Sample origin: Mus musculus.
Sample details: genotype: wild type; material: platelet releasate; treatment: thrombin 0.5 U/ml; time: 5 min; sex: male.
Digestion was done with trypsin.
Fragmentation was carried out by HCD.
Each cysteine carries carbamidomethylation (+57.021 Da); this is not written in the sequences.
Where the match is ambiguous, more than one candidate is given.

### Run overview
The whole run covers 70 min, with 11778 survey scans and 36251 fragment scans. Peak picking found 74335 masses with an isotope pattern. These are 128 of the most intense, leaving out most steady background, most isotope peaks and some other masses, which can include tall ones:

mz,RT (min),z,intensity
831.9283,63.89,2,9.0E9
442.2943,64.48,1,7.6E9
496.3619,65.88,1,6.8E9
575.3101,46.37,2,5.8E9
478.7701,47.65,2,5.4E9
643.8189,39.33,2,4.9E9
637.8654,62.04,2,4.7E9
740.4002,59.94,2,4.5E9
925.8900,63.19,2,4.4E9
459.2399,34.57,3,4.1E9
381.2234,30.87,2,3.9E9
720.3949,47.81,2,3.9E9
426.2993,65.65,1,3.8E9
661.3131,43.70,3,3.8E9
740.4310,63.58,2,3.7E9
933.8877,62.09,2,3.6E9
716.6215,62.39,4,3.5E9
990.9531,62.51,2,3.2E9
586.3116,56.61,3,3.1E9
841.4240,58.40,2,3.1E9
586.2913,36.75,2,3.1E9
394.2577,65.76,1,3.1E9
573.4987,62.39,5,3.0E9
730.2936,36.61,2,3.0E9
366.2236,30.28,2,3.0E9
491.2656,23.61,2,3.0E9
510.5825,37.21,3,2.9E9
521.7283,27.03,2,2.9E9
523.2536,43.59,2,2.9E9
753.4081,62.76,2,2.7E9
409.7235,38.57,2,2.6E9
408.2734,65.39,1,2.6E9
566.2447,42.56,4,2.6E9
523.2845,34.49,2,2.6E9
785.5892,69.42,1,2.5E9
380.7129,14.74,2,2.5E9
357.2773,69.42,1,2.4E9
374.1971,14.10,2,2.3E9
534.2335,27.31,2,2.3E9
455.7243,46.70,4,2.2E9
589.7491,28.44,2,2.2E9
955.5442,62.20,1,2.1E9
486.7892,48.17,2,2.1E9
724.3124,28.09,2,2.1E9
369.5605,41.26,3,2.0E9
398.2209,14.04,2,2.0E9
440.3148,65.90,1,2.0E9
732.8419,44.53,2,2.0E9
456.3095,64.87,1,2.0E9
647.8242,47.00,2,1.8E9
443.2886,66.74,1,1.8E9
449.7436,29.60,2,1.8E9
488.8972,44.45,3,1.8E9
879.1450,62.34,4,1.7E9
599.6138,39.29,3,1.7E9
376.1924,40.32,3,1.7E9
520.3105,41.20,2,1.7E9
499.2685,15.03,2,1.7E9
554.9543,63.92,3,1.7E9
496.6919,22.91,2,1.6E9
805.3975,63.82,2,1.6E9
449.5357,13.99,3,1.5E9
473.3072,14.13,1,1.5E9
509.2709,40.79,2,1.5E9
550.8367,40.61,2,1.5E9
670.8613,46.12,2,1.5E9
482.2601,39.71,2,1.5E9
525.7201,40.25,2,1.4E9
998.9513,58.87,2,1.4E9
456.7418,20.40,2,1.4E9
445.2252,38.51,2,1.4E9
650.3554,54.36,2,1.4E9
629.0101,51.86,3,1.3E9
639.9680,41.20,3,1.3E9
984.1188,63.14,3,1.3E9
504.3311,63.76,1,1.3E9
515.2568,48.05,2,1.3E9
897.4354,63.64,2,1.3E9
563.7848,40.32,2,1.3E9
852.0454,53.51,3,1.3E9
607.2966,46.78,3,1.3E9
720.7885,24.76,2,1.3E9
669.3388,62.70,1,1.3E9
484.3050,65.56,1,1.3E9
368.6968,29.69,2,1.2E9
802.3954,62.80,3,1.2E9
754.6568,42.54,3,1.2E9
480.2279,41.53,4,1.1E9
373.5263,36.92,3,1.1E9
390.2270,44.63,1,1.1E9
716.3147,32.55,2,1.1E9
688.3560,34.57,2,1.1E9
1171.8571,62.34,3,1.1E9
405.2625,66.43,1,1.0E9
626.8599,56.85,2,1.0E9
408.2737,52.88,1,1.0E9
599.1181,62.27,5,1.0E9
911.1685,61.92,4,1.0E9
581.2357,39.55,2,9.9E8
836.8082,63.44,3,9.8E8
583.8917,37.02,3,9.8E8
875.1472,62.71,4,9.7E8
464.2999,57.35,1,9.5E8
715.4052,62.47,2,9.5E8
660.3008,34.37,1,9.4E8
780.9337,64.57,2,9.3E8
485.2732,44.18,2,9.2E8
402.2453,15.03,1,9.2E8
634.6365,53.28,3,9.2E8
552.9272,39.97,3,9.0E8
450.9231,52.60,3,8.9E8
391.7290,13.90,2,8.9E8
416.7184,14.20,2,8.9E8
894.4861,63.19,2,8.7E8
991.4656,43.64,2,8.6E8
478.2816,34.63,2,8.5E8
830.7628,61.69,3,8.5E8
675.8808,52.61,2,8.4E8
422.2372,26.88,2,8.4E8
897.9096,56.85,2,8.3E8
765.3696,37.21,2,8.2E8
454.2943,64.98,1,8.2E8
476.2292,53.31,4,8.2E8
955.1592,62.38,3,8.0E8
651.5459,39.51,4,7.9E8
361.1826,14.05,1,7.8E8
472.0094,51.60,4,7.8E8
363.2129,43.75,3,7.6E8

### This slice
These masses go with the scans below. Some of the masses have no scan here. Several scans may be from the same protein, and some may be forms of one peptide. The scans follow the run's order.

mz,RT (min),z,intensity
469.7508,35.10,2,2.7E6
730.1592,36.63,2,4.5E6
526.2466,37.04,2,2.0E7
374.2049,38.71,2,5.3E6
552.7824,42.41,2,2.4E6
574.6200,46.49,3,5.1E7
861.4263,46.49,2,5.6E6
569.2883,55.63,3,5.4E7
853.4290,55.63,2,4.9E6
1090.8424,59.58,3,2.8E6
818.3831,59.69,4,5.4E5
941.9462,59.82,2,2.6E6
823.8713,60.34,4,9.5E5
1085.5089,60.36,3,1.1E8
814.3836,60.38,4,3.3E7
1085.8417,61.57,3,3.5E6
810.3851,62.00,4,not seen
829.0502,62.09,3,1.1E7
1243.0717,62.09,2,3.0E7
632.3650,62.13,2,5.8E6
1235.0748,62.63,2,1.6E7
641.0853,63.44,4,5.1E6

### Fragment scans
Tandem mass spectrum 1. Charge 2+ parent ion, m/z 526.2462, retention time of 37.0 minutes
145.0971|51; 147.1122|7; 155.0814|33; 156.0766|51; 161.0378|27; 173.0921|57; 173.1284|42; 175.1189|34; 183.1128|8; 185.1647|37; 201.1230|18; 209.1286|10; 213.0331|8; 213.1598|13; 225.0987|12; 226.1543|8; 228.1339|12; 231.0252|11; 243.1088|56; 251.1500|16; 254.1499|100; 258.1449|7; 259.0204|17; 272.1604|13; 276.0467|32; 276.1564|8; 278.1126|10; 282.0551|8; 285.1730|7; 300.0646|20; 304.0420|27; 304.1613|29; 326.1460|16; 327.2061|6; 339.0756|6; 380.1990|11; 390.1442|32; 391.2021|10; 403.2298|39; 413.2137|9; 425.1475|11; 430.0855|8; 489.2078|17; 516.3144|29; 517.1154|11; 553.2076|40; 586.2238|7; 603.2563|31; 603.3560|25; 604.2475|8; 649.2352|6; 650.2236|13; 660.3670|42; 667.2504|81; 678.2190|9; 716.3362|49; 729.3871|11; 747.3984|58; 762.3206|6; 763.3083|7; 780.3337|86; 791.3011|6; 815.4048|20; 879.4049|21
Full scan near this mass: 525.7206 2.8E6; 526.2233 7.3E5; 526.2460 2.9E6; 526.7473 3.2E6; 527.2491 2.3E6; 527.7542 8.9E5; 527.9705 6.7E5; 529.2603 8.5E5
Sequence: ATVLNYM(ox)SH (prob. 99%)
Marked peaks:
145.0971|51 (a2); 147.1122|7 (unassigned); 155.0814|33 (b2-H2O); 156.0766|51 (y1); 161.0378|27 (unassigned); 173.0921|57 (b2); 173.1284|42 (internal TV-CO); 175.1189|34 (unassigned); 183.1128|8 (internal TV-H2O); 185.1647|37 (internal VL-CO); 201.1230|18 (internal TV); 209.1286|10 (unassigned); 213.0331|8 (unassigned); 213.1598|13 (internal VL); 225.0987|12 (y2-H2O); 226.1543|8 (unassigned); 228.1339|12 (internal LN); 231.0252|11 (unassigned); 243.1088|56 (y2); 251.1500|16 (unassigned); 254.1499|100 (b3-H2O); 258.1449|7 (unassigned); 259.0204|17 (unassigned); 272.1604|13 (b3); 276.0467|32 (unassigned); 276.1564|8 (unassigned); 278.1126|10 (internal NY); 282.0551|8 (unassigned); 285.1730|7 (unassigned); 300.0646|20 (unassigned); 304.0420|27 (unassigned); 304.1613|29 (unassigned); 326.1460|16 (y3-CH4SO); 327.2061|6 (unassigned); 339.0756|6 (unassigned); 380.1990|11 (unassigned); 390.1442|32 (y3); 391.2021|10 (unassigned); 403.2298|39 (unassigned); 413.2137|9 (unassigned); 425.1475|11 (internal NYM(ox)); 430.0855|8 (unassigned); 489.2078|17 (y4-CH4SO); 516.3144|29 (unassigned); 517.1154|11 (unassigned); 553.2076|40 (y4); 586.2238|7 (unassigned); 603.2563|31 (y5-CH4SO); 603.3560|25 (unassigned); 604.2475|8 (unassigned); 649.2352|6 (y5-H2O); 650.2236|13 (y5-NH3); 660.3670|42 (unassigned); 667.2504|81 (y5); 678.2190|9 (unassigned); 716.3362|49 (y6-CH4SO); 729.3871|11 (unassigned); 747.3984|58 (unassigned); 762.3206|6 (y6-H2O); 763.3083|7 (y6-NH3); 780.3337|86 (y6); 791.3011|6 (unassigned); 815.4048|20 (y7-CH4SO); 879.4049|21 (y7)

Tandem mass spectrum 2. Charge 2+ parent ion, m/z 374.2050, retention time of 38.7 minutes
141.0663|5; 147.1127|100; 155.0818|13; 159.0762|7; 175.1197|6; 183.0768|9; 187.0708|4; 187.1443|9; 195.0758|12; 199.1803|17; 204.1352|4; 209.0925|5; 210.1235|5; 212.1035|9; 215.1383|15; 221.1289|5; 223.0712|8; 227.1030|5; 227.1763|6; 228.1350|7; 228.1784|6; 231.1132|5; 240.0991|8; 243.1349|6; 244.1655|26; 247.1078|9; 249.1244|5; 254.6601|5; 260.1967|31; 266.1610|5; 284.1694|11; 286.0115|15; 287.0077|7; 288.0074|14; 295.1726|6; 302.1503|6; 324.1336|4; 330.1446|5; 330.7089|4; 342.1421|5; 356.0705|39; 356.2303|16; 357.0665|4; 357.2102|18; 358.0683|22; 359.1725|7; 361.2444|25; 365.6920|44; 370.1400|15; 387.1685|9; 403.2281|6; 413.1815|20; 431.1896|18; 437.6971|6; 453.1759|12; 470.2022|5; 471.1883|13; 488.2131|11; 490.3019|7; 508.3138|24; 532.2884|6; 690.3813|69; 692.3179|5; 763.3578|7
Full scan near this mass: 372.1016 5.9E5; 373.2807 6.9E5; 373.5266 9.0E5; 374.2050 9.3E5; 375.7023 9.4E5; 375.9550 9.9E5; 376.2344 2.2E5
Sequence: GE(-h2o)AFTLK (prob. 70%) / other (prob. 30%)
Marked peaks:
141.0663|5 (a2); 147.1127|100 (y1); 155.0818|13 (internal E(-h2o)A-CO); 159.0762|7 (unassigned); 175.1197|6 (unassigned); 183.0768|9 (internal E(-h2o)A); 187.0708|4 (unassigned); 187.1443|9 (internal TL-CO); 195.0758|12 (unassigned); 199.1803|17 (unassigned); 204.1352|4 (unassigned); 209.0925|5 (unassigned); 210.1235|5 (unassigned); 212.1035|9 (a3); 215.1383|15 (internal TL); 221.1289|5 (internal FT-CO); 223.0712|8 (unassigned); 227.1030|5 (unassigned); 227.1763|6 (unassigned); 228.1350|7 (unassigned); 228.1784|6 (unassigned); 231.1132|5 (internal FT-H2O); 240.0991|8 (b3); 243.1349|6 (unassigned); 244.1655|26 (unassigned); 247.1078|9 (unassigned); 249.1244|5 (internal FT); 254.6601|5 (y4^2); 260.1967|31 (y2); 266.1610|5 (unassigned); 284.1694|11 (unassigned); 286.0115|15 (unassigned); 287.0077|7 (unassigned); 288.0074|14 (unassigned); 295.1726|6 (unassigned); 302.1503|6 (unassigned); 324.1336|4 (unassigned); 330.1446|5 (internal E(-h2o)AF); 330.7089|4 (unassigned); 342.1421|5 (unassigned); 356.0705|39 (unassigned); 356.2303|16 (unassigned); 357.0665|4 (unassigned); 357.2102|18 (unassigned); 358.0683|22 (unassigned); 359.1725|7 (a4); 361.2444|25 (y3); 365.6920|44 (precursor-NH3^2); 370.1400|15 (unassigned); 387.1685|9 (b4); 403.2281|6 (unassigned); 413.1815|20 (unassigned); 431.1896|18 (internal E(-h2o)AFT); 437.6971|6 (unassigned); 453.1759|12 (unassigned); 470.2022|5 (b5-H2O); 471.1883|13 (unassigned); 488.2131|11 (b5); 490.3019|7 (y4-H2O); 508.3138|24 (y4); 532.2884|6 (unassigned); 690.3813|69 (y6); 692.3179|5 (unassigned); 763.3578|7 (unassigned)

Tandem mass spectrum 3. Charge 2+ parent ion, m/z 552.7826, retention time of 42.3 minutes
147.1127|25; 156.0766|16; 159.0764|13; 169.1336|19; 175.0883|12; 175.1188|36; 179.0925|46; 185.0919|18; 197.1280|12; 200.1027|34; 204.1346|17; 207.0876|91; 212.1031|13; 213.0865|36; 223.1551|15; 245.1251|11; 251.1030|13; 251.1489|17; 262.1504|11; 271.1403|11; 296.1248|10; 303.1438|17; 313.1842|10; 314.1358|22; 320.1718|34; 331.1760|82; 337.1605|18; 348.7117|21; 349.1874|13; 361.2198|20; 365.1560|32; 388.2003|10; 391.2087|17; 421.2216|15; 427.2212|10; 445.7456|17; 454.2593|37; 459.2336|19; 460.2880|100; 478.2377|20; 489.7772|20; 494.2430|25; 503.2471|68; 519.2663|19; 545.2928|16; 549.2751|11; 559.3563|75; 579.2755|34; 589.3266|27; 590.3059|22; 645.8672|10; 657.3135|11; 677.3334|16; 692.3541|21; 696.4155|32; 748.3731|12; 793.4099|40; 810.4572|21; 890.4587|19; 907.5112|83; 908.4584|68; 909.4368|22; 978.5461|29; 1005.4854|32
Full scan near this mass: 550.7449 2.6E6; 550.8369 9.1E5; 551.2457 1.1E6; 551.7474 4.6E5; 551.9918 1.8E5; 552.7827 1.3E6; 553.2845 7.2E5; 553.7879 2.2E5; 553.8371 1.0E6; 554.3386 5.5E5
Sequence: VPDTITEW(ox)K (prob. 90%)
Marked peaks:
147.1127|25 (y1); 156.0766|16 (unassigned); 159.0764|13 (unassigned); 169.1336|19 (a2); 175.0883|12 (unassigned); 175.1188|36 (unassigned); 179.0925|46 (unassigned); 185.0919|18 (unassigned); 197.1280|12 (b2); 200.1027|34 (unassigned); 204.1346|17 (unassigned); 207.0876|91 (unassigned); 212.1031|13 (unassigned); 213.0865|36 (unassigned); 223.1551|15 (unassigned); 245.1251|11 (unassigned); 251.1030|13 (unassigned); 251.1489|17 (unassigned); 262.1504|11 (unassigned); 271.1403|11 (unassigned); 296.1248|10 (unassigned); 303.1438|17 (unassigned); 313.1842|10 (unassigned); 314.1358|22 (unassigned); 320.1718|34 (unassigned); 331.1760|82 (y2-H2O); 337.1605|18 (unassigned); 348.7117|21 (unassigned); 349.1874|13 (y2); 361.2198|20 (unassigned); 365.1560|32 (unassigned); 388.2003|10 (y6-H2O^2); 391.2087|17 (unassigned); 421.2216|15 (unassigned); 427.2212|10 (unassigned); 445.7456|17 (unassigned); 454.2593|37 (unassigned); 459.2336|19 (unassigned); 460.2880|100 (unassigned); 478.2377|20 (unassigned); 489.7772|20 (unassigned); 494.2430|25 (y8-H2O^2); 503.2471|68 (y8^2); 519.2663|19 (unassigned); 545.2928|16 (unassigned); 549.2751|11 (unassigned); 559.3563|75 (unassigned); 579.2755|34 (y4); 589.3266|27 (unassigned); 590.3059|22 (unassigned); 645.8672|10 (unassigned); 657.3135|11 (unassigned); 677.3334|16 (unassigned); 692.3541|21 (y5); 696.4155|32 (unassigned); 748.3731|12 (unassigned); 793.4099|40 (y6); 810.4572|21 (unassigned); 890.4587|19 (unassigned); 907.5112|83 (unassigned); 908.4584|68 (unassigned); 909.4368|22 (unassigned); 978.5461|29 (unassigned); 1005.4854|32 (y8)

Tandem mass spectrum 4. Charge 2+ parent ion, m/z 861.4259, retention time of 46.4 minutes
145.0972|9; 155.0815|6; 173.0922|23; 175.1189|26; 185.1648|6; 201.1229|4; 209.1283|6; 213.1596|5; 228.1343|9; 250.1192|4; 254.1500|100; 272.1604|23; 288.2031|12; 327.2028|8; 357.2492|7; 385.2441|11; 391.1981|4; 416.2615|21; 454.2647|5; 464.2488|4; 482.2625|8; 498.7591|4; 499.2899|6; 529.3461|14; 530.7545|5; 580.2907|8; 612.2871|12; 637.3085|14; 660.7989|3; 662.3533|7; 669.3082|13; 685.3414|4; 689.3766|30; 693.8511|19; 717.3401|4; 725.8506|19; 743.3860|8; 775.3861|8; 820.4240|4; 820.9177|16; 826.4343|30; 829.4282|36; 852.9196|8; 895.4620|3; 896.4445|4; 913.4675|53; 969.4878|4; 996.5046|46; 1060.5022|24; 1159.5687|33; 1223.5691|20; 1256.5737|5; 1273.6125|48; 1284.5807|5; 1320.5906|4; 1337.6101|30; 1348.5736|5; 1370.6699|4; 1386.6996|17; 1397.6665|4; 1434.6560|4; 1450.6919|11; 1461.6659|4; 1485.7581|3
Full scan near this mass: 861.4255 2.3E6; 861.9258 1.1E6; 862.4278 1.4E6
Against scan 1, this peptide measures about 670.36 Da heavier. Recurring here: scan 1's b2 and b3. Shifted by that mass: that scan's y1 to 826.43 (y6 here), y2 to 913.47 (y7 here), y3 to 1060.50 (y8 here), y4 to 1223.57 (y9 here), y5 to 1337.61 (y10 here).
Sequence: ATVLNYM(ox)SHCIQIR (prob. 99%)
Marked peaks:
145.0972|9 (a2); 155.0815|6 (b2-H2O); 173.0922|23 (b2); 175.1189|26 (y1); 185.1648|6 (internal VL-CO); 201.1229|4 (internal TV); 209.1283|6 (unassigned); 213.1596|5 (internal VL); 228.1343|9 (internal LN); 250.1192|4 (unassigned); 254.1500|100 (b3-H2O); 272.1604|23 (b3); 288.2031|12 (y2); 327.2028|8 (internal VLN); 357.2492|7 (a4); 385.2441|11 (b4); 391.1981|4 (internal LNY); 416.2615|21 (y3); 454.2647|5 (unassigned); 464.2488|4 (unassigned); 482.2625|8 (b5-NH3); 498.7591|4 (y8-CH4SO^2); 499.2899|6 (b5); 529.3461|14 (y4); 530.7545|5 (y8^2); 580.2907|8 (y9-CH4SO^2); 612.2871|12 (y9^2); 637.3085|14 (y10-CH4SO^2); 660.7989|3 (y10-NH3^2); 662.3533|7 (b6); 669.3082|13 (y10^2); 685.3414|4 (unassigned); 689.3766|30 (y5); 693.8511|19 (y11-CH4SO^2); 717.3401|4 (y11-NH3^2); 725.8506|19 (y11^2); 743.3860|8 (y12-CH4SO^2); 775.3861|8 (y12^2); 820.4240|4 (unassigned); 820.9177|16 (unassigned); 826.4343|30 (y6); 829.4282|36 (precursor-CH4SO^2); 852.9196|8 (precursor-NH3^2); 895.4620|3 (y7-H2O); 896.4445|4 (y7-NH3); 913.4675|53 (y7); 969.4878|4 (unassigned); 996.5046|46 (y8-CH4SO); 1060.5022|24 (y8); 1159.5687|33 (y9-CH4SO); 1223.5691|20 (y9); 1256.5737|5 (unassigned); 1273.6125|48 (y10-CH4SO); 1284.5807|5 (unassigned); 1320.5906|4 (y10-NH3); 1337.6101|30 (y10); 1348.5736|5 (unassigned); 1370.6699|4 (unassigned); 1386.6996|17 (y11-CH4SO); 1397.6665|4 (unassigned); 1434.6560|4 (b12); 1450.6919|11 (y11); 1461.6659|4 (unassigned); 1485.7581|3 (y12-CH4SO)

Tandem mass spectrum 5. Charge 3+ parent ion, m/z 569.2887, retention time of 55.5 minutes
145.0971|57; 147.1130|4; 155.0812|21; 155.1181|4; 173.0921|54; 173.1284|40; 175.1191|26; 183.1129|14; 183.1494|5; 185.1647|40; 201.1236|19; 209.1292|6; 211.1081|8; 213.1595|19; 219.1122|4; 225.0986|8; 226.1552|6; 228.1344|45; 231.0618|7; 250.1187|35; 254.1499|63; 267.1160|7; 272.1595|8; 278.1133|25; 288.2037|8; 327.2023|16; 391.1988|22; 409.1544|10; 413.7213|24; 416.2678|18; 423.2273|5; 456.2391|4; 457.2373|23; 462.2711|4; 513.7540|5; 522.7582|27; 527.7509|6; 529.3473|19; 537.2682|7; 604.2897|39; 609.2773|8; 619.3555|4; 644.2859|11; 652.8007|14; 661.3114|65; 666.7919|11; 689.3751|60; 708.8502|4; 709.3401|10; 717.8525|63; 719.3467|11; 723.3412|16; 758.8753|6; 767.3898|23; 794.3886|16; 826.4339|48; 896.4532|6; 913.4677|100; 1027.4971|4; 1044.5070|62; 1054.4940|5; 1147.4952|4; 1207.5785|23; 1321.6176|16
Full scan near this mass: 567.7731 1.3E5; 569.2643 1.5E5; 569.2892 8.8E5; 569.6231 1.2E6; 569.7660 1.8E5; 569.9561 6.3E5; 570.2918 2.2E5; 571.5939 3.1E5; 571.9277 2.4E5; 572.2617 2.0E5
Relative to scan 4, this peptide measures about 15.99 Da lighter. The peaks in common include scan 4's b2, b3, y1, y2, y4, y5, y6 and y7. Shifted by that mass, divided by the ion's charge: scan 4's y8 to 1044.51, y8^2 to 522.76, y9 to 1207.58, y9^2 to 604.29, y10 to 1321.62.
Sequence: ATVLNYMSHCIQIR (prob. 99%)
Marked peaks:
145.0971|57 (a2); 147.1130|4 (unassigned); 155.0812|21 (b2-H2O); 155.1181|4 (unassigned); 173.0921|54 (b2); 173.1284|40 (internal TV-CO); 175.1191|26 (y1); 183.1129|14 (internal TV-H2O); 183.1494|5 (unassigned); 185.1647|40 (internal VL-CO); 201.1236|19 (internal TV); 209.1292|6 (unassigned); 211.1081|8 (unassigned); 213.1595|19 (internal VL); 219.1122|4 (unassigned); 225.0986|8 (internal SH); 226.1552|6 (unassigned); 228.1344|45 (internal LN); 231.0618|7 (unassigned); 250.1187|35 (internal NY-CO); 254.1499|63 (b3-H2O); 267.1160|7 (unassigned); 272.1595|8 (b3); 278.1133|25 (internal NY); 288.2037|8 (y2); 327.2023|16 (internal VLN); 391.1988|22 (internal LNY); 409.1544|10 (internal NYM); 413.7213|24 (y6^2); 416.2678|18 (unassigned); 423.2273|5 (unassigned); 456.2391|4 (unassigned); 457.2373|23 (y7^2); 462.2711|4 (unassigned); 513.7540|5 (y8-H2O^2); 522.7582|27 (y8^2); 527.7509|6 (unassigned); 529.3473|19 (y4); 537.2682|7 (unassigned); 604.2897|39 (y9^2); 609.2773|8 (unassigned); 619.3555|4 (unassigned); 644.2859|11 (unassigned); 652.8007|14 (y10-NH3^2); 661.3114|65 (y10^2); 666.7919|11 (unassigned); 689.3751|60 (y5); 708.8502|4 (y11-H2O^2); 709.3401|10 (y11-NH3^2); 717.8525|63 (y11^2); 719.3467|11 (unassigned); 723.3412|16 (unassigned); 758.8753|6 (y12-NH3^2); 767.3898|23 (y12^2); 794.3886|16 (unassigned); 826.4339|48 (y6); 896.4532|6 (unassigned); 913.4677|100 (y7); 1027.4971|4 (unassigned); 1044.5070|62 (y8); 1054.4940|5 (unassigned); 1147.4952|4 (unassigned); 1207.5785|23 (y9); 1321.6176|16 (y10)

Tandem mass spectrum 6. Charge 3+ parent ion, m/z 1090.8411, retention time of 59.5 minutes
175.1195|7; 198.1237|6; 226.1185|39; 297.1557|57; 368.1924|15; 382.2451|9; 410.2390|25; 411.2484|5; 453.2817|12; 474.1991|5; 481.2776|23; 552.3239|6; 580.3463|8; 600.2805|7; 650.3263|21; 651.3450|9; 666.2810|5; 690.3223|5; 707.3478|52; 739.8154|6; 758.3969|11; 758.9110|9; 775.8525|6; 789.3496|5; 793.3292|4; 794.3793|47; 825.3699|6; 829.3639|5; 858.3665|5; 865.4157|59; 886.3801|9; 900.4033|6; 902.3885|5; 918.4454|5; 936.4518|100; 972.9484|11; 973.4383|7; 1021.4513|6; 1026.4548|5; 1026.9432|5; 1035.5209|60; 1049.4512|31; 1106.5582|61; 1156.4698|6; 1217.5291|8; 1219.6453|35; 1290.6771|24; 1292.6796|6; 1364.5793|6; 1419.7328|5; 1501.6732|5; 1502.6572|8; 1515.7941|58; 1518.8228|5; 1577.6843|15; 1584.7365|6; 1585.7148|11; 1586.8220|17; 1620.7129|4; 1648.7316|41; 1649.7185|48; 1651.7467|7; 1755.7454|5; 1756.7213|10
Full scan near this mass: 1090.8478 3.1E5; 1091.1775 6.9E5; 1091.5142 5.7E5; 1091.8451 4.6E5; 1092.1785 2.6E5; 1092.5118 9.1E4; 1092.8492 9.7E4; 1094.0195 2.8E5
Sequence: FCQEFQH(ox)YPAM(ox)GGVAPQALAVAASGPGSSFR (prob. 30%) / FCQEFQHYP(ox)AM(ox)GGVAPQALAVAASGPGSSFR (prob. 5%) / other (prob. 65%)
Localization is not certain.
Marked peaks (first sequence):
175.1195|7 (y1); 198.1237|6 (internal PQ-CO); 226.1185|39 (internal PQ); 297.1557|57 (internal APQ); 368.1924|15 (internal APQA); 382.2451|9 (unassigned); 410.2390|25 (internal PQAL); 411.2484|5 (unassigned); 453.2817|12 (unassigned); 474.1991|5 (unassigned); 481.2776|23 (internal PQALA); 552.3239|6 (unassigned); 580.3463|8 (internal PQALAV); 600.2805|7 (unassigned); 650.3263|21 (y6); 651.3450|9 (unassigned); 666.2810|5 (unassigned); 690.3223|5 (y7-NH3); 707.3478|52 (y7); 739.8154|6 (unassigned); 758.3969|11 (y16^2); 758.9110|9 (unassigned); 775.8525|6 (unassigned); 789.3496|5 (unassigned); 793.3292|4 (unassigned); 794.3793|47 (y8); 825.3699|6 (unassigned); 829.3639|5 (unassigned); 858.3665|5 (unassigned); 865.4157|59 (y9); 886.3801|9 (unassigned); 900.4033|6 (unassigned); 902.3885|5 (unassigned); 918.4454|5 (y10-H2O); 936.4518|100 (y10); 972.9484|11 (unassigned); 973.4383|7 (unassigned); 1021.4513|6 (unassigned); 1026.4548|5 (b18^2); 1026.9432|5 (unassigned); 1035.5209|60 (y11); 1049.4512|31 (unassigned); 1106.5582|61 (y12); 1156.4698|6 (unassigned); 1217.5291|8 (unassigned); 1219.6453|35 (y13); 1290.6771|24 (y14); 1292.6796|6 (unassigned); 1364.5793|6 (unassigned); 1419.7328|5 (unassigned); 1501.6732|5 (unassigned); 1502.6572|8 (unassigned); 1515.7941|58 (y16); 1518.8228|5 (unassigned); 1577.6843|15 (unassigned); 1584.7365|6 (unassigned); 1585.7148|11 (unassigned); 1586.8220|17 (y17); 1620.7129|4 (unassigned); 1648.7316|41 (unassigned); 1649.7185|48 (unassigned); 1651.7467|7 (unassigned); 1755.7454|5 (b15); 1756.7213|10 (unassigned)

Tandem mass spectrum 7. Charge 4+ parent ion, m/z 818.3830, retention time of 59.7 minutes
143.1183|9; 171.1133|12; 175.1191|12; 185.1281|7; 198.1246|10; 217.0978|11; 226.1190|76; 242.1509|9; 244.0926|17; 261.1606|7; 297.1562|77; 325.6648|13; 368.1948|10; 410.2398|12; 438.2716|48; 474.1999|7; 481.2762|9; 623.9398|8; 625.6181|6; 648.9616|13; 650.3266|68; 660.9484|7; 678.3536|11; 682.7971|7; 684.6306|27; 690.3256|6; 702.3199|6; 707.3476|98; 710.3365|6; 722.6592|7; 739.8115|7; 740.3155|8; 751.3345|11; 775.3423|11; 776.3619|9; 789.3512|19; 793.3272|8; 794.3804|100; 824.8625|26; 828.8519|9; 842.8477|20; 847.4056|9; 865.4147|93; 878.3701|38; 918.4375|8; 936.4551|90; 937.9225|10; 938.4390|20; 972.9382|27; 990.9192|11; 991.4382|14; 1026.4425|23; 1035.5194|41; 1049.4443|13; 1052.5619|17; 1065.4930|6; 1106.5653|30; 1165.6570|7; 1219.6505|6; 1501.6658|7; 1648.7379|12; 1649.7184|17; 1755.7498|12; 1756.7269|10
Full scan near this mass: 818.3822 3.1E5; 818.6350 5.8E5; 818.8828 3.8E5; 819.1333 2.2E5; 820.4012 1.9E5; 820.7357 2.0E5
Sequence: FCQEFQH(ox)YPAM(ox)GGVAPQALAVAASGPGSSFR (prob. 20%) / FCQEFQHYP(ox)AM(ox)GGVAPQALAVAASGPGSSFR (prob. 15%) / other (prob. 65%)
Localization is not certain.
Marked peaks (first sequence):
143.1183|9 (internal VA-CO); 171.1133|12 (internal VA); 175.1191|12 (y1); 185.1281|7 (internal AL); 198.1246|10 (internal PQ-CO); 217.0978|11 (unassigned); 226.1190|76 (internal PQ); 242.1509|9 (internal AVA); 244.0926|17 (unassigned); 261.1606|7 (unassigned); 297.1562|77 (internal APQ); 325.6648|13 (y6^2); 368.1948|10 (internal APQA); 410.2398|12 (internal PQAL); 438.2716|48 (unassigned); 474.1999|7 (unassigned); 481.2762|9 (internal PQALA); 623.9398|8 (unassigned); 625.6181|6 (unassigned); 648.9616|13 (unassigned); 650.3266|68 (y6); 660.9484|7 (unassigned); 678.3536|11 (unassigned); 682.7971|7 (unassigned); 684.6306|27 (unassigned); 690.3256|6 (y7-NH3); 702.3199|6 (unassigned); 707.3476|98 (y7); 710.3365|6 (unassigned); 722.6592|7 (unassigned); 739.8115|7 (unassigned); 740.3155|8 (unassigned); 751.3345|11 (unassigned); 775.3423|11 (unassigned); 776.3619|9 (y8-H2O); 789.3512|19 (unassigned); 793.3272|8 (b13^2); 794.3804|100 (y8); 824.8625|26 (unassigned); 828.8519|9 (unassigned); 842.8477|20 (b14^2); 847.4056|9 (y9-H2O); 865.4147|93 (y9); 878.3701|38 (b15^2); 918.4375|8 (y10-H2O); 936.4551|90 (y10); 937.9225|10 (unassigned); 938.4390|20 (unassigned); 972.9382|27 (unassigned); 990.9192|11 (b17^2); 991.4382|14 (unassigned); 1026.4425|23 (b18^2); 1035.5194|41 (y11); 1049.4443|13 (unassigned); 1052.5619|17 (unassigned); 1065.4930|6 (unassigned); 1106.5653|30 (y12); 1165.6570|7 (unassigned); 1219.6505|6 (y13); 1501.6658|7 (unassigned); 1648.7379|12 (unassigned); 1649.7184|17 (unassigned); 1755.7498|12 (b15); 1756.7269|10 (unassigned)

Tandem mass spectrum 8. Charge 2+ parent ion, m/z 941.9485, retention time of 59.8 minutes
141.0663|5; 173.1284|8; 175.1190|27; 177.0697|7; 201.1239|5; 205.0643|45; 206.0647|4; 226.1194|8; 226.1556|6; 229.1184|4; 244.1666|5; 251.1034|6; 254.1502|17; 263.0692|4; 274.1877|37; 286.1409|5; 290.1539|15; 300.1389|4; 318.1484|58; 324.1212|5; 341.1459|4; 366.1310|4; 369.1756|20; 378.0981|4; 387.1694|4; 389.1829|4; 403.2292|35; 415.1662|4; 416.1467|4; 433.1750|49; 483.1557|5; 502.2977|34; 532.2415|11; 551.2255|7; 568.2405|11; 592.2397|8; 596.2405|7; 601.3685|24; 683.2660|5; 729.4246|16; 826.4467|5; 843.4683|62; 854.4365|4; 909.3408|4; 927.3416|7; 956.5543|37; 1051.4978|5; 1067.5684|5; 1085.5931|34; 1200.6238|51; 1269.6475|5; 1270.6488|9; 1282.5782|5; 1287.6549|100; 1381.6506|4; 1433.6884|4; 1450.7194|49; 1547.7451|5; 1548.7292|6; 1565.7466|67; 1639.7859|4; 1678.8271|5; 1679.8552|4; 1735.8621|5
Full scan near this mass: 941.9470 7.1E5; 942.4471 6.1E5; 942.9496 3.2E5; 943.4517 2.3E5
Sequence: M(ox)GLDYSDEINQVVEVR (prob. 99%)
Marked peaks:
141.0663|5 (b2-CH4SO); 173.1284|8 (unassigned); 175.1190|27 (y1); 177.0697|7 (a2); 201.1239|5 (internal LD-CO); 205.0643|45 (b2); 206.0647|4 (unassigned); 226.1194|8 (unassigned); 226.1556|6 (unassigned); 229.1184|4 (internal LD); 244.1666|5 (unassigned); 251.1034|6 (internal YS); 254.1502|17 (b3-CH4SO); 263.0692|4 (unassigned); 274.1877|37 (y2); 286.1409|5 (internal GLD); 290.1539|15 (a3); 300.1389|4 (b3-H2O); 318.1484|58 (b3); 324.1212|5 (unassigned); 341.1459|4 (unassigned); 366.1310|4 (internal DYS); 369.1756|20 (b4-CH4SO); 378.0981|4 (unassigned); 387.1694|4 (unassigned); 389.1829|4 (unassigned); 403.2292|35 (y3); 415.1662|4 (b4-H2O); 416.1467|4 (unassigned); 433.1750|49 (b4); 483.1557|5 (unassigned); 502.2977|34 (y4); 532.2415|11 (b5-CH4SO); 551.2255|7 (unassigned); 568.2405|11 (a5); 592.2397|8 (unassigned); 596.2405|7 (b5); 601.3685|24 (y5); 683.2660|5 (b6); 729.4246|16 (y6); 826.4467|5 (y7-NH3); 843.4683|62 (y7); 854.4365|4 (unassigned); 909.3408|4 (unassigned); 927.3416|7 (b8); 956.5543|37 (y8); 1051.4978|5 (unassigned); 1067.5684|5 (unassigned); 1085.5931|34 (y9); 1200.6238|51 (y10); 1269.6475|5 (y11-H2O); 1270.6488|9 (unassigned); 1282.5782|5 (unassigned); 1287.6549|100 (y11); 1381.6506|4 (unassigned); 1433.6884|4 (y12-NH3); 1450.7194|49 (y12); 1547.7451|5 (y13-H2O); 1548.7292|6 (y13-NH3); 1565.7466|67 (y13); 1639.7859|4 (unassigned); 1678.8271|5 (y14); 1679.8552|4 (unassigned); 1735.8621|5 (y15)

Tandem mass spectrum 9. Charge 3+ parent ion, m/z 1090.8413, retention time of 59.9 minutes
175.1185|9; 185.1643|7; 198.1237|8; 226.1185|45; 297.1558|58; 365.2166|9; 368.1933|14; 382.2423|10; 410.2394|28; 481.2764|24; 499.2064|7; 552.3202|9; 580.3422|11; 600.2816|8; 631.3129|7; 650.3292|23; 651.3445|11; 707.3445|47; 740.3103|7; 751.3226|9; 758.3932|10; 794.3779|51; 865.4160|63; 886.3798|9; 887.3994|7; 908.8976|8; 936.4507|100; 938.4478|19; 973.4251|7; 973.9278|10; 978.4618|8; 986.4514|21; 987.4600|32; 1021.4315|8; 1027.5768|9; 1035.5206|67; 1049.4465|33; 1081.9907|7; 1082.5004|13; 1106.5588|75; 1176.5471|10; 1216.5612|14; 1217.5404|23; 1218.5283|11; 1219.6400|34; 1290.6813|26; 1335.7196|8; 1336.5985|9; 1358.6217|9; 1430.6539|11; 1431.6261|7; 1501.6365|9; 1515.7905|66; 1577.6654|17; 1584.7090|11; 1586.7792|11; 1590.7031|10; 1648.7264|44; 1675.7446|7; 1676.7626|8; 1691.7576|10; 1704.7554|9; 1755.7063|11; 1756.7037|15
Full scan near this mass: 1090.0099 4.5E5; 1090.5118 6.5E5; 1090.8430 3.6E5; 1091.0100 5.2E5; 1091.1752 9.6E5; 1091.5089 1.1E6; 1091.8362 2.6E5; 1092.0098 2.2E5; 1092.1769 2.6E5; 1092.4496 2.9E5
Sequence: FCQEFQH(ox)YPAM(ox)GGVAPQALAVAASGPGSSFR (prob. 20%) / FCQEFQHYP(ox)AM(ox)GGVAPQALAVAASGPGSSFR (prob. 15%) / other (prob. 65%)
Localization is not certain.
Marked peaks (first sequence):
175.1185|9 (y1); 185.1643|7 (unassigned); 198.1237|8 (internal PQ-CO); 226.1185|45 (internal PQ); 297.1558|58 (internal APQ); 365.2166|9 (unassigned); 368.1933|14 (internal APQA); 382.2423|10 (unassigned); 410.2394|28 (internal PQAL); 481.2764|24 (internal PQALA); 499.2064|7 (unassigned); 552.3202|9 (unassigned); 580.3422|11 (internal PQALAV); 600.2816|8 (unassigned); 631.3129|7 (unassigned); 650.3292|23 (y6); 651.3445|11 (unassigned); 707.3445|47 (y7); 740.3103|7 (unassigned); 751.3226|9 (unassigned); 758.3932|10 (y16^2); 794.3779|51 (y8); 865.4160|63 (y9); 886.3798|9 (unassigned); 887.3994|7 (unassigned); 908.8976|8 (unassigned); 936.4507|100 (y10); 938.4478|19 (unassigned); 973.4251|7 (unassigned); 973.9278|10 (unassigned); 978.4618|8 (unassigned); 986.4514|21 (unassigned); 987.4600|32 (unassigned); 1021.4315|8 (unassigned); 1027.5768|9 (unassigned); 1035.5206|67 (y11); 1049.4465|33 (unassigned); 1081.9907|7 (unassigned); 1082.5004|13 (unassigned); 1106.5588|75 (y12); 1176.5471|10 (unassigned); 1216.5612|14 (unassigned); 1217.5404|23 (unassigned); 1218.5283|11 (unassigned); 1219.6400|34 (y13); 1290.6813|26 (y14); 1335.7196|8 (unassigned); 1336.5985|9 (unassigned); 1358.6217|9 (unassigned); 1430.6539|11 (unassigned); 1431.6261|7 (unassigned); 1501.6365|9 (unassigned); 1515.7905|66 (y16); 1577.6654|17 (unassigned); 1584.7090|11 (unassigned); 1586.7792|11 (unassigned); 1590.7031|10 (unassigned); 1648.7264|44 (unassigned); 1675.7446|7 (unassigned); 1676.7626|8 (unassigned); 1691.7576|10 (unassigned); 1704.7554|9 (unassigned); 1755.7063|11 (b15); 1756.7037|15 (b15 13C)

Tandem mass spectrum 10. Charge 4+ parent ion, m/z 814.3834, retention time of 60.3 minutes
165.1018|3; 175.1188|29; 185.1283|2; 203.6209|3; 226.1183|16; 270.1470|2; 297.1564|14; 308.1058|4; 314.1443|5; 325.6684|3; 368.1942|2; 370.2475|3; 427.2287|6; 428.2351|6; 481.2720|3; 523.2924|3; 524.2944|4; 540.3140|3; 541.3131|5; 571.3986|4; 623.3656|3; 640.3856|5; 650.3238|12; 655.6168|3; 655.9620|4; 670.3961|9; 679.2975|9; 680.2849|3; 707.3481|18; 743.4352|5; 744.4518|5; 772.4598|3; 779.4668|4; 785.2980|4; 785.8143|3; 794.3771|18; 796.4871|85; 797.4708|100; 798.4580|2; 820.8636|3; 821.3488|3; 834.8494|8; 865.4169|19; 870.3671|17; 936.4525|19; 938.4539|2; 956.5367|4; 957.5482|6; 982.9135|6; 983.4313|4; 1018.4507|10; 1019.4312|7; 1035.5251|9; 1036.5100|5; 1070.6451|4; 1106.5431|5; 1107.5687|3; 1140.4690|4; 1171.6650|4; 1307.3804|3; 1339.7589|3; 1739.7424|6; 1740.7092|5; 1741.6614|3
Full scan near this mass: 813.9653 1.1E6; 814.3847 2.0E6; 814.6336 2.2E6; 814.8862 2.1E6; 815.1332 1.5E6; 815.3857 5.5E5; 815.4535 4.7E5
Sequence: FCQEFQHYPAM(ox)GGVAPQALAVAASGPGSSFR (prob. 90%)
Marked peaks:
165.1018|3 (unassigned); 175.1188|29 (y1); 185.1283|2 (unassigned); 203.6209|3 (unassigned); 226.1183|16 (unassigned); 270.1470|2 (unassigned); 297.1564|14 (internal APQ); 308.1058|4 (b2); 314.1443|5 (unassigned); 325.6684|3 (y6^2); 368.1942|2 (internal APQA); 370.2475|3 (unassigned); 427.2287|6 (unassigned); 428.2351|6 (unassigned); 481.2720|3 (unassigned); 523.2924|3 (unassigned); 524.2944|4 (unassigned); 540.3140|3 (unassigned); 541.3131|5 (unassigned); 571.3986|4 (unassigned); 623.3656|3 (unassigned); 640.3856|5 (unassigned); 650.3238|12 (y6); 655.6168|3 (unassigned); 655.9620|4 (unassigned); 670.3961|9 (unassigned); 679.2975|9 (unassigned); 680.2849|3 (unassigned); 707.3481|18 (y7); 743.4352|5 (unassigned); 744.4518|5 (unassigned); 772.4598|3 (unassigned); 779.4668|4 (unassigned); 785.2980|4 (unassigned); 785.8143|3 (unassigned); 794.3771|18 (y8); 796.4871|85 (unassigned); 797.4708|100 (unassigned); 798.4580|2 (unassigned); 820.8636|3 (unassigned); 821.3488|3 (unassigned); 834.8494|8 (b14^2); 865.4169|19 (y9); 870.3671|17 (b15^2); 936.4525|19 (y10); 938.4539|2 (unassigned); 956.5367|4 (unassigned); 957.5482|6 (unassigned); 982.9135|6 (b17^2); 983.4313|4 (unassigned); 1018.4507|10 (b18^2); 1019.4312|7 (unassigned); 1035.5251|9 (y11); 1036.5100|5 (unassigned); 1070.6451|4 (unassigned); 1106.5431|5 (y12); 1107.5687|3 (unassigned); 1140.4690|4 (b8); 1171.6650|4 (unassigned); 1307.3804|3 (unassigned); 1339.7589|3 (unassigned); 1739.7424|6 (b15); 1740.7092|5 (unassigned); 1741.6614|3 (unassigned)

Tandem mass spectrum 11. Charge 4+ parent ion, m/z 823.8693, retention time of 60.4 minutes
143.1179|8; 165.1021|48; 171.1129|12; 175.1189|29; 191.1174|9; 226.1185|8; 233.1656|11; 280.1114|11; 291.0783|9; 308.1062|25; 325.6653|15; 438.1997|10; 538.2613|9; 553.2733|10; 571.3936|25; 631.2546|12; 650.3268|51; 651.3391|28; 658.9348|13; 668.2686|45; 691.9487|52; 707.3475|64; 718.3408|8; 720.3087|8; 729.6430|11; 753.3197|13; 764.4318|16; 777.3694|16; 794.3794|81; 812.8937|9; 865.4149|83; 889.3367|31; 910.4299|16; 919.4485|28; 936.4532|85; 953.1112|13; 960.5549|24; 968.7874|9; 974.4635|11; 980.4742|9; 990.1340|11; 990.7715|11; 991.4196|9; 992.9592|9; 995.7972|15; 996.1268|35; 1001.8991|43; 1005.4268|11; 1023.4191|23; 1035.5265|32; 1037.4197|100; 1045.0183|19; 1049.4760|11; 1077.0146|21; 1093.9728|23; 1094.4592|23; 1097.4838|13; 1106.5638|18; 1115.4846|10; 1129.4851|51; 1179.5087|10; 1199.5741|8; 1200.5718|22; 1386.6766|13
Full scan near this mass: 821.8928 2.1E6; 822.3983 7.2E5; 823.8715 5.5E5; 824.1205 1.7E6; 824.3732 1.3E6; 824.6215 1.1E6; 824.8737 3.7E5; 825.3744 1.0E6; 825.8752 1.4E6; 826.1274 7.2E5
Sequence: not identified

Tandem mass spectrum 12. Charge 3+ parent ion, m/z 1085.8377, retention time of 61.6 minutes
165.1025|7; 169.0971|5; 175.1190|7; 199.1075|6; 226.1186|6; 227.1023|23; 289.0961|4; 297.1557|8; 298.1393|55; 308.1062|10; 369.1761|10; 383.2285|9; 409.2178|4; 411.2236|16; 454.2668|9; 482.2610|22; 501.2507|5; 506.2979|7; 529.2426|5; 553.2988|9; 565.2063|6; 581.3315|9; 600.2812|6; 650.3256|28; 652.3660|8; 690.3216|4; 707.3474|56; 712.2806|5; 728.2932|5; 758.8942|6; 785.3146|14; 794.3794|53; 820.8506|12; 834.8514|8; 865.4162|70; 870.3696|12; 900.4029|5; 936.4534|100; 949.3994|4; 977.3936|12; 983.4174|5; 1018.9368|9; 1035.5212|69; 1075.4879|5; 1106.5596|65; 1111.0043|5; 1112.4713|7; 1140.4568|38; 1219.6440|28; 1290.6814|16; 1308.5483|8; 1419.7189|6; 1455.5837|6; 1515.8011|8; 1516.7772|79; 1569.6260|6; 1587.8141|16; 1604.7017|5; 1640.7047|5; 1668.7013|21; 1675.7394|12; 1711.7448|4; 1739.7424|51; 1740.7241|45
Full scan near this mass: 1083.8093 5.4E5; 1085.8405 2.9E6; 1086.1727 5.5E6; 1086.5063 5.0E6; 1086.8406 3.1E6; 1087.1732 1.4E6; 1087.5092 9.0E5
Against scan 10, the neutral mass is about 0.99 Da heavier. The peaks in common include scan 10's y1, y6, y7, y8, y9, y10, y11 and y12. Shifted by that mass, divided by the ion's charge: scan 10's b17^2 to 983.42, b18^2 to 1018.94.
Sequence: FCQEFQHYPAM(ox)GGVAPQ(deam)ALAVAASGPGSSFR (prob. 98%)
Marked peaks:
165.1025|7 (unassigned); 169.0971|5 (internal PA); 175.1190|7 (y1); 199.1075|6 (internal PQ(deam)-CO); 226.1186|6 (unassigned); 227.1023|23 (internal PQ(deam)); 289.0961|4 (internal CQ); 297.1557|8 (unassigned); 298.1393|55 (internal APQ(deam)); 308.1062|10 (b2); 369.1761|10 (internal APQ(deam)A); 383.2285|9 (unassigned); 409.2178|4 (y3); 411.2236|16 (internal PQ(deam)AL); 454.2668|9 (unassigned); 482.2610|22 (internal PQ(deam)ALA); 501.2507|5 (unassigned); 506.2979|7 (unassigned); 529.2426|5 (internal PAM(ox)GGV); 553.2988|9 (unassigned); 565.2063|6 (b4); 581.3315|9 (internal PQ(deam)ALAV); 600.2812|6 (unassigned); 650.3256|28 (y6); 652.3660|8 (unassigned); 690.3216|4 (y7-NH3); 707.3474|56 (y7); 712.2806|5 (b5); 728.2932|5 (b11^2); 758.8942|6 (y16^2); 785.3146|14 (b13^2); 794.3794|53 (y8); 820.8506|12 (unassigned); 834.8514|8 (b14^2); 865.4162|70 (y9); 870.3696|12 (b15^2); 900.4029|5 (unassigned); 936.4534|100 (y10); 949.3994|4 (a7); 977.3936|12 (b7); 983.4174|5 (b17^2); 1018.9368|9 (b18^2); 1035.5212|69 (y11); 1075.4879|5 (b19^2); 1106.5596|65 (y12); 1111.0043|5 (b20^2); 1112.4713|7 (unassigned); 1140.4568|38 (b8); 1219.6440|28 (y13); 1290.6814|16 (y14); 1308.5483|8 (b10); 1419.7189|6 (y15); 1455.5837|6 (b11); 1515.8011|8 (unassigned); 1516.7772|79 (y16); 1569.6260|6 (b13); 1587.8141|16 (y17); 1604.7017|5 (b14-CH4SO); 1640.7047|5 (a14); 1668.7013|21 (b14); 1675.7394|12 (b15-CH4SO); 1711.7448|4 (a15); 1739.7424|51 (b15); 1740.7241|45 (unassigned)

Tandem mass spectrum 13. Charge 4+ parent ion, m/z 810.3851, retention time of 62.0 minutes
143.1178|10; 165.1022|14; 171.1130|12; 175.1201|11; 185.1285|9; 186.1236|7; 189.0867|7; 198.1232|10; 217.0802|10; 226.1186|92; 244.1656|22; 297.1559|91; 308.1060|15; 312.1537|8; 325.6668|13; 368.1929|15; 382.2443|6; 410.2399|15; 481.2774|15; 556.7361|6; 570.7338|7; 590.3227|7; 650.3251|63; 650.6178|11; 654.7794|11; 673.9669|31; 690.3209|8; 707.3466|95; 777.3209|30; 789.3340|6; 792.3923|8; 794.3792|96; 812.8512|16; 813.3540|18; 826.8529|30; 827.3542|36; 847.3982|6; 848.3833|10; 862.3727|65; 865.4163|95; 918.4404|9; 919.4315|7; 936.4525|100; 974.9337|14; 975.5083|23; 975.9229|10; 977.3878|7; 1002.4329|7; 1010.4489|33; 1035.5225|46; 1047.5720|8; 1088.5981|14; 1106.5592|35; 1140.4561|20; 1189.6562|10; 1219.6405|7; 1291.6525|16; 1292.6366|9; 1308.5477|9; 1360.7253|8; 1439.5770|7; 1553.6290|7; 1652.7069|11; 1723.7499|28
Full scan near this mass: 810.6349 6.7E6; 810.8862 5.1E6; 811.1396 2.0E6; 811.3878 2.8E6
Against scan 10, the neutral mass is about 15.99 Da lighter. The peaks in common include scan 10's y6, y6^2, y7, y8, y9, y10, y11 and y12. Shifted by that mass, divided by the ion's charge: that scan's b14^2 to 826.85, b15 to 1723.75, b15^2 to 862.37, b17^2 to 974.93, b18^2 to 1010.45.
Sequence: FCQEFQHYPAMGGVAPQALAVAASGPGSSFR (prob. 99%)
Marked peaks:
143.1178|10 (internal VA-CO); 165.1022|14 (unassigned); 171.1130|12 (internal VA); 175.1201|11 (y1); 185.1285|9 (internal AL); 186.1236|7 (unassigned); 189.0867|7 (unassigned); 198.1232|10 (internal PQ-CO); 217.0802|10 (unassigned); 226.1186|92 (internal PQ); 244.1656|22 (unassigned); 297.1559|91 (internal APQ); 308.1060|15 (b2); 312.1537|8 (unassigned); 325.6668|13 (y6^2); 368.1929|15 (internal APQA); 382.2443|6 (unassigned); 410.2399|15 (internal PQAL); 481.2774|15 (internal PQALA); 556.7361|6 (unassigned); 570.7338|7 (b8^2); 590.3227|7 (unassigned); 650.3251|63 (y6); 650.6178|11 (unassigned); 654.7794|11 (b10^2); 673.9669|31 (unassigned); 690.3209|8 (y7-NH3); 707.3466|95 (y7); 777.3209|30 (b13^2); 789.3340|6 (unassigned); 792.3923|8 (unassigned); 794.3792|96 (y8); 812.8512|16 (unassigned); 813.3540|18 (unassigned); 826.8529|30 (b14^2); 827.3542|36 (b14^2 13C); 847.3982|6 (y9-H2O); 848.3833|10 (y9-NH3); 862.3727|65 (b15^2); 865.4163|95 (y9); 918.4404|9 (y10-H2O); 919.4315|7 (y10-NH3); 936.4525|100 (y10); 974.9337|14 (b17^2); 975.5083|23 (unassigned); 975.9229|10 (unassigned); 977.3878|7 (b7); 1002.4329|7 (unassigned); 1010.4489|33 (b18^2); 1035.5225|46 (y11); 1047.5720|8 (unassigned); 1088.5981|14 (unassigned); 1106.5592|35 (y12); 1140.4561|20 (b8); 1189.6562|10 (unassigned); 1219.6405|7 (y13); 1291.6525|16 (unassigned); 1292.6366|9 (unassigned); 1308.5477|9 (b10); 1360.7253|8 (unassigned); 1439.5770|7 (b11); 1553.6290|7 (b13); 1652.7069|11 (b14); 1723.7499|28 (b15)

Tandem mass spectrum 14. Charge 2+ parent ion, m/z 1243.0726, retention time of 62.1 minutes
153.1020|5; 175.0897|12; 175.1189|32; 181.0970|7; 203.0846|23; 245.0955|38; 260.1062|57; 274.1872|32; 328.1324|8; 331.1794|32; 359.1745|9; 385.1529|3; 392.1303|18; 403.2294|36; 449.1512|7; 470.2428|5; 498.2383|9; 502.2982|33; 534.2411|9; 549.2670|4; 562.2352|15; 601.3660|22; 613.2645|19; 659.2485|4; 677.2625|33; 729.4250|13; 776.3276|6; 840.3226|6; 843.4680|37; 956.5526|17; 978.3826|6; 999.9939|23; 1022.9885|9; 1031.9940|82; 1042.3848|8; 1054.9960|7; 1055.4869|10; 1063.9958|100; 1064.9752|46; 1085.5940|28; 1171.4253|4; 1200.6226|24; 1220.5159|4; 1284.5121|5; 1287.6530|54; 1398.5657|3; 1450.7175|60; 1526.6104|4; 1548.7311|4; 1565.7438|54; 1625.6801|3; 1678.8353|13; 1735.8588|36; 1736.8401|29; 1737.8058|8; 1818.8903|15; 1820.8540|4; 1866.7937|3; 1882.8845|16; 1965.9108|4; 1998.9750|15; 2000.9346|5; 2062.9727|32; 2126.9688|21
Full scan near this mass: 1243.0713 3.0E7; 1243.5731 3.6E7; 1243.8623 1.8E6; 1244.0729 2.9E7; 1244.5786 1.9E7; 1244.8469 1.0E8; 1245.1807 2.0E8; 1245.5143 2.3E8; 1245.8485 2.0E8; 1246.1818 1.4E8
Relative to scan 8, the neutral mass is about 602.25 Da heavier. Recurring here: scan 8's y8, y9, y10, y11, y12, y13, y14 and y15.
Sequence: AMGVPM(ox)M(ox)GLDYSDEINQVVEVR (prob. 99%)
Marked peaks:
153.1020|5 (unassigned); 175.0897|12 (a2); 175.1189|32 (y1); 181.0970|7 (unassigned); 203.0846|23 (b2); 245.0955|38 (internal PM(ox)); 260.1062|57 (b3); 274.1872|32 (y2); 328.1324|8 (unassigned); 331.1794|32 (a4); 359.1745|9 (b4); 385.1529|3 (unassigned); 392.1303|18 (internal PM(ox)M(ox)); 403.2294|36 (y3); 449.1512|7 (internal PM(ox)M(ox)G); 470.2428|5 (unassigned); 498.2383|9 (unassigned); 502.2982|33 (y4); 534.2411|9 (unassigned); 549.2670|4 (unassigned); 562.2352|15 (internal PM(ox)M(ox)GL); 601.3660|22 (y5); 613.2645|19 (unassigned); 659.2485|4 (unassigned); 677.2625|33 (internal PM(ox)M(ox)GLD); 729.4250|13 (y6); 776.3276|6 (unassigned); 840.3226|6 (unassigned); 843.4680|37 (y7); 956.5526|17 (y8); 978.3826|6 (unassigned); 999.9939|23 (unassigned); 1022.9885|9 (unassigned); 1031.9940|82 (y18-CH4SO^2); 1042.3848|8 (unassigned); 1054.9960|7 (unassigned); 1055.4869|10 (unassigned); 1063.9958|100 (y18^2); 1064.9752|46 (unassigned); 1085.5940|28 (y9); 1171.4253|4 (unassigned); 1200.6226|24 (y10); 1220.5159|4 (unassigned); 1284.5121|5 (unassigned); 1287.6530|54 (y11); 1398.5657|3 (unassigned); 1450.7175|60 (y12); 1526.6104|4 (unassigned); 1548.7311|4 (unassigned); 1565.7438|54 (y13); 1625.6801|3 (unassigned); 1678.8353|13 (y14); 1735.8588|36 (y15); 1736.8401|29 (unassigned); 1737.8058|8 (unassigned); 1818.8903|15 (y16-CH4SO); 1820.8540|4 (unassigned); 1866.7937|3 (unassigned); 1882.8845|16 (y16); 1965.9108|4 (y17-CH4SO); 1998.9750|15 (unassigned); 2000.9346|5 (unassigned); 2062.9727|32 (y18-CH4SO); 2126.9688|21 (y18)

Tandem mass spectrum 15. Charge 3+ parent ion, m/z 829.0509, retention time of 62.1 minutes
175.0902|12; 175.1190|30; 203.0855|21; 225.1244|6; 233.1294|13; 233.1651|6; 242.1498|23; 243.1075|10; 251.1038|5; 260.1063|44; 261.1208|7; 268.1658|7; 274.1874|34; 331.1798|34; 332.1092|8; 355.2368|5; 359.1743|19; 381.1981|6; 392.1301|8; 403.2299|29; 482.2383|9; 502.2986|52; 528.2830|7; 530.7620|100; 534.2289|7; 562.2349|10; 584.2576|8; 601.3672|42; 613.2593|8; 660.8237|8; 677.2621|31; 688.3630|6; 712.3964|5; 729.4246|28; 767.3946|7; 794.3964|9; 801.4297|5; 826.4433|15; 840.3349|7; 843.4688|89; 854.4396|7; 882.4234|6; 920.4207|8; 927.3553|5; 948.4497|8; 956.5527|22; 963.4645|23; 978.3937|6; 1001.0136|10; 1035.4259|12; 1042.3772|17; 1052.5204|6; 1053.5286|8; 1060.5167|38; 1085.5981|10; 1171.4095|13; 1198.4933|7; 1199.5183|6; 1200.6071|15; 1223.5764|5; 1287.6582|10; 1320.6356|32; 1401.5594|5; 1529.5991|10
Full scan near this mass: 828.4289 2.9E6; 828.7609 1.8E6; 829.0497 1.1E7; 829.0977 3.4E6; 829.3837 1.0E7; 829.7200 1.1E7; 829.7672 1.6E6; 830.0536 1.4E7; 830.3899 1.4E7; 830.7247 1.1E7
Same neutral mass as scan 14, in a different charge state and at about the same time. Recurring here: that scan's y3, y4, y5, y6, y7, y8, y9 and y11.
Sequence: AMGVPM(ox)M(ox)GLDYSDEINQVVEVR (prob. 99%)
Marked peaks:
175.0902|12 (a2); 175.1190|30 (y1); 203.0855|21 (b2); 225.1244|6 (unassigned); 233.1294|13 (unassigned); 233.1651|6 (unassigned); 242.1498|23 (unassigned); 243.1075|10 (internal NQ); 251.1038|5 (internal YS); 260.1063|44 (b3); 261.1208|7 (unassigned); 268.1658|7 (unassigned); 274.1874|34 (y2); 331.1798|34 (a4); 332.1092|8 (internal SDE); 355.2368|5 (unassigned); 359.1743|19 (b4); 381.1981|6 (unassigned); 392.1301|8 (internal PM(ox)M(ox)); 403.2299|29 (y3); 482.2383|9 (unassigned); 502.2986|52 (y4); 528.2830|7 (unassigned); 530.7620|100 (unassigned); 534.2289|7 (unassigned); 562.2349|10 (internal PM(ox)M(ox)GL); 584.2576|8 (unassigned); 601.3672|42 (y5); 613.2593|8 (unassigned); 660.8237|8 (unassigned); 677.2621|31 (internal PM(ox)M(ox)GLD); 688.3630|6 (unassigned); 712.3964|5 (y6-NH3); 729.4246|28 (y6); 767.3946|7 (unassigned); 794.3964|9 (unassigned); 801.4297|5 (unassigned); 826.4433|15 (y7-NH3); 840.3349|7 (unassigned); 843.4688|89 (y7); 854.4396|7 (unassigned); 882.4234|6 (unassigned); 920.4207|8 (unassigned); 927.3553|5 (unassigned); 948.4497|8 (unassigned); 956.5527|22 (y8); 963.4645|23 (unassigned); 978.3937|6 (unassigned); 1001.0136|10 (unassigned); 1035.4259|12 (b10); 1042.3772|17 (unassigned); 1052.5204|6 (unassigned); 1053.5286|8 (unassigned); 1060.5167|38 (unassigned); 1085.5981|10 (y9); 1171.4095|13 (unassigned); 1198.4933|7 (b11); 1199.5183|6 (unassigned); 1200.6071|15 (unassigned); 1223.5764|5 (unassigned); 1287.6582|10 (y11); 1320.6356|32 (unassigned); 1401.5594|5 (unassigned); 1529.5991|10 (b14)

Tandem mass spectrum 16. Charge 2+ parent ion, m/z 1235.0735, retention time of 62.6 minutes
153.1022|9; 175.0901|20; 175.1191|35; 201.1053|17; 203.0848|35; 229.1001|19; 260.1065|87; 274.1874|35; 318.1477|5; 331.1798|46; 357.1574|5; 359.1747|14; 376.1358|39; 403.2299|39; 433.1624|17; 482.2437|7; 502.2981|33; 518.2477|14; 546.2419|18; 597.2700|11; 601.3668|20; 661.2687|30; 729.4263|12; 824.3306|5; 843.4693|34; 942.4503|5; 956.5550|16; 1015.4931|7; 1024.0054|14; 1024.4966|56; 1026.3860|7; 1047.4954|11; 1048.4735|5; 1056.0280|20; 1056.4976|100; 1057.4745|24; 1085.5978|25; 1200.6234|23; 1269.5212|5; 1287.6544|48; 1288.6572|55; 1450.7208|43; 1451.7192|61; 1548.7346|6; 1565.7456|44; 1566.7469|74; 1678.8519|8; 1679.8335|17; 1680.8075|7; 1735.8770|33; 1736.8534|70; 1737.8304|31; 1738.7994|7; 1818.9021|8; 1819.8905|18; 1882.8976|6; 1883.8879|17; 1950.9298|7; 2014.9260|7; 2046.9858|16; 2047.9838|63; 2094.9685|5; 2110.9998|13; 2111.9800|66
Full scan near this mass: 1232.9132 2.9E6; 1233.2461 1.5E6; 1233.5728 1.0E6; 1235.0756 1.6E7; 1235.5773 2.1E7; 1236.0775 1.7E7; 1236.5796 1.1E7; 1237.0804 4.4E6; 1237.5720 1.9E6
Compared with scan 14, this peptide measures about 16.00 Da lighter. Recurring here: scan 14's y7, y8, y9, y10, y11, y12, y13 and y16.
Sequence: AMGVPMM(ox)GLDYSDEINQVVEVR (prob. 70%) / AMGVPM(ox)MGLDYSDEINQVVEVR (prob. 30%)
Localization is not certain.
Marked peaks (first sequence):
153.1022|9 (unassigned); 175.0901|20 (a2); 175.1191|35 (y1); 201.1053|17 (unassigned); 203.0848|35 (b2); 229.1001|19 (unassigned); 260.1065|87 (b3); 274.1874|35 (y2); 318.1477|5 (internal M(ox)GL); 331.1798|46 (a4); 357.1574|5 (unassigned); 359.1747|14 (b4); 376.1358|39 (internal PMM(ox)); 403.2299|39 (y3); 433.1624|17 (unassigned); 482.2437|7 (unassigned); 502.2981|33 (y4); 518.2477|14 (unassigned); 546.2419|18 (internal PMM(ox)GL); 597.2700|11 (unassigned); 601.3668|20 (y5); 661.2687|30 (internal PMM(ox)GLD); 729.4263|12 (y6); 824.3306|5 (unassigned); 843.4693|34 (y7); 942.4503|5 (unassigned); 956.5550|16 (y8); 1015.4931|7 (unassigned); 1024.0054|14 (unassigned); 1024.4966|56 (unassigned); 1026.3860|7 (unassigned); 1047.4954|11 (unassigned); 1048.4735|5 (unassigned); 1056.0280|20 (unassigned); 1056.4976|100 (unassigned); 1057.4745|24 (unassigned); 1085.5978|25 (y9); 1200.6234|23 (y10); 1269.5212|5 (b12); 1287.6544|48 (y11); 1288.6572|55 (y11 13C); 1450.7208|43 (y12); 1451.7192|61 (y12 13C); 1548.7346|6 (unassigned); 1565.7456|44 (y13); 1566.7469|74 (y13 13C); 1678.8519|8 (unassigned); 1679.8335|17 (unassigned); 1680.8075|7 (unassigned); 1735.8770|33 (unassigned); 1736.8534|70 (unassigned); 1737.8304|31 (unassigned); 1738.7994|7 (unassigned); 1818.9021|8 (unassigned); 1819.8905|18 (unassigned); 1882.8976|6 (y16); 1883.8879|17 (unassigned); 1950.9298|7 (unassigned); 2014.9260|7 (unassigned); 2046.9858|16 (y18-CH4SO); 2047.9838|63 (unassigned); 2094.9685|5 (unassigned); 2110.9998|13 (unassigned); 2111.9800|66 (unassigned)

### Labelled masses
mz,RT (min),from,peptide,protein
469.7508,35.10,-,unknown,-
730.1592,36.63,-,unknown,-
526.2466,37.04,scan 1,ATVLNYM(ox)SH,Pzp
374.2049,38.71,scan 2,GE(-h2o)AFTLK (uncertain),"Pzp (or a close relative), if the peptide is right"
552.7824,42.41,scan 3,VPDTITEW(ox)K,Pzp (or a close relative)
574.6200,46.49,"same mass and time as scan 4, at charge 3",ATVLNYM(ox)SHCIQIR,Pzp
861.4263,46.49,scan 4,ATVLNYM(ox)SHCIQIR,Pzp
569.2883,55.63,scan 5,ATVLNYMSHCIQIR,Pzp
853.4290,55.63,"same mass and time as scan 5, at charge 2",ATVLNYMSHCIQIR,Pzp
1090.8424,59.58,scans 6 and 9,FCQEFQH(ox)YPAM(ox)GGVAPQALAVAASGPGSSFR (only a guess),"Pzp, if the peptide is right"
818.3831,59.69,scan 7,FCQEFQH(ox)YPAM(ox)GGVAPQALAVAASGPGSSFR (only a guess),"Pzp, if the peptide is right"
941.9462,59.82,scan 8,M(ox)GLDYSDEINQVVEVR,Pzp
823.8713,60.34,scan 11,unknown,-
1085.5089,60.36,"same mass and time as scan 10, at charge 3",FCQEFQHYPAM(ox)GGVAPQALAVAASGPGSSFR,Pzp
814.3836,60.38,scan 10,FCQEFQHYPAM(ox)GGVAPQALAVAASGPGSSFR,Pzp
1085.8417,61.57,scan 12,FCQEFQHYPAM(ox)GGVAPQ(deam)ALAVAASGPGSSFR,Pzp
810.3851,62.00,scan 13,FCQEFQHYPAMGGVAPQALAVAASGPGSSFR,Pzp
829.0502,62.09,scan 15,AMGVPM(ox)M(ox)GLDYSDEINQVVEVR,Pzp
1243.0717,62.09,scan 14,AMGVPM(ox)M(ox)GLDYSDEINQVVEVR,Pzp
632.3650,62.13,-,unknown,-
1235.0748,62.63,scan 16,AMGVPMM(ox)GLDYSDEINQVVEVR (site uncertain),Pzp
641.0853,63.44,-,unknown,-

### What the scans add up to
- Scans 1, 3, 4, 5, 8, 10, 12, 13, 14, 15 and 16: 6 peptides of Pregnancy zone protein (Pzp, Q61838). These scans cover residues 688-740, 770-778 and 824-837 of its 1495 residues. 1 of the peptides could also come from a close relative. Scans 2, 6, 7 and 9 may belong here too.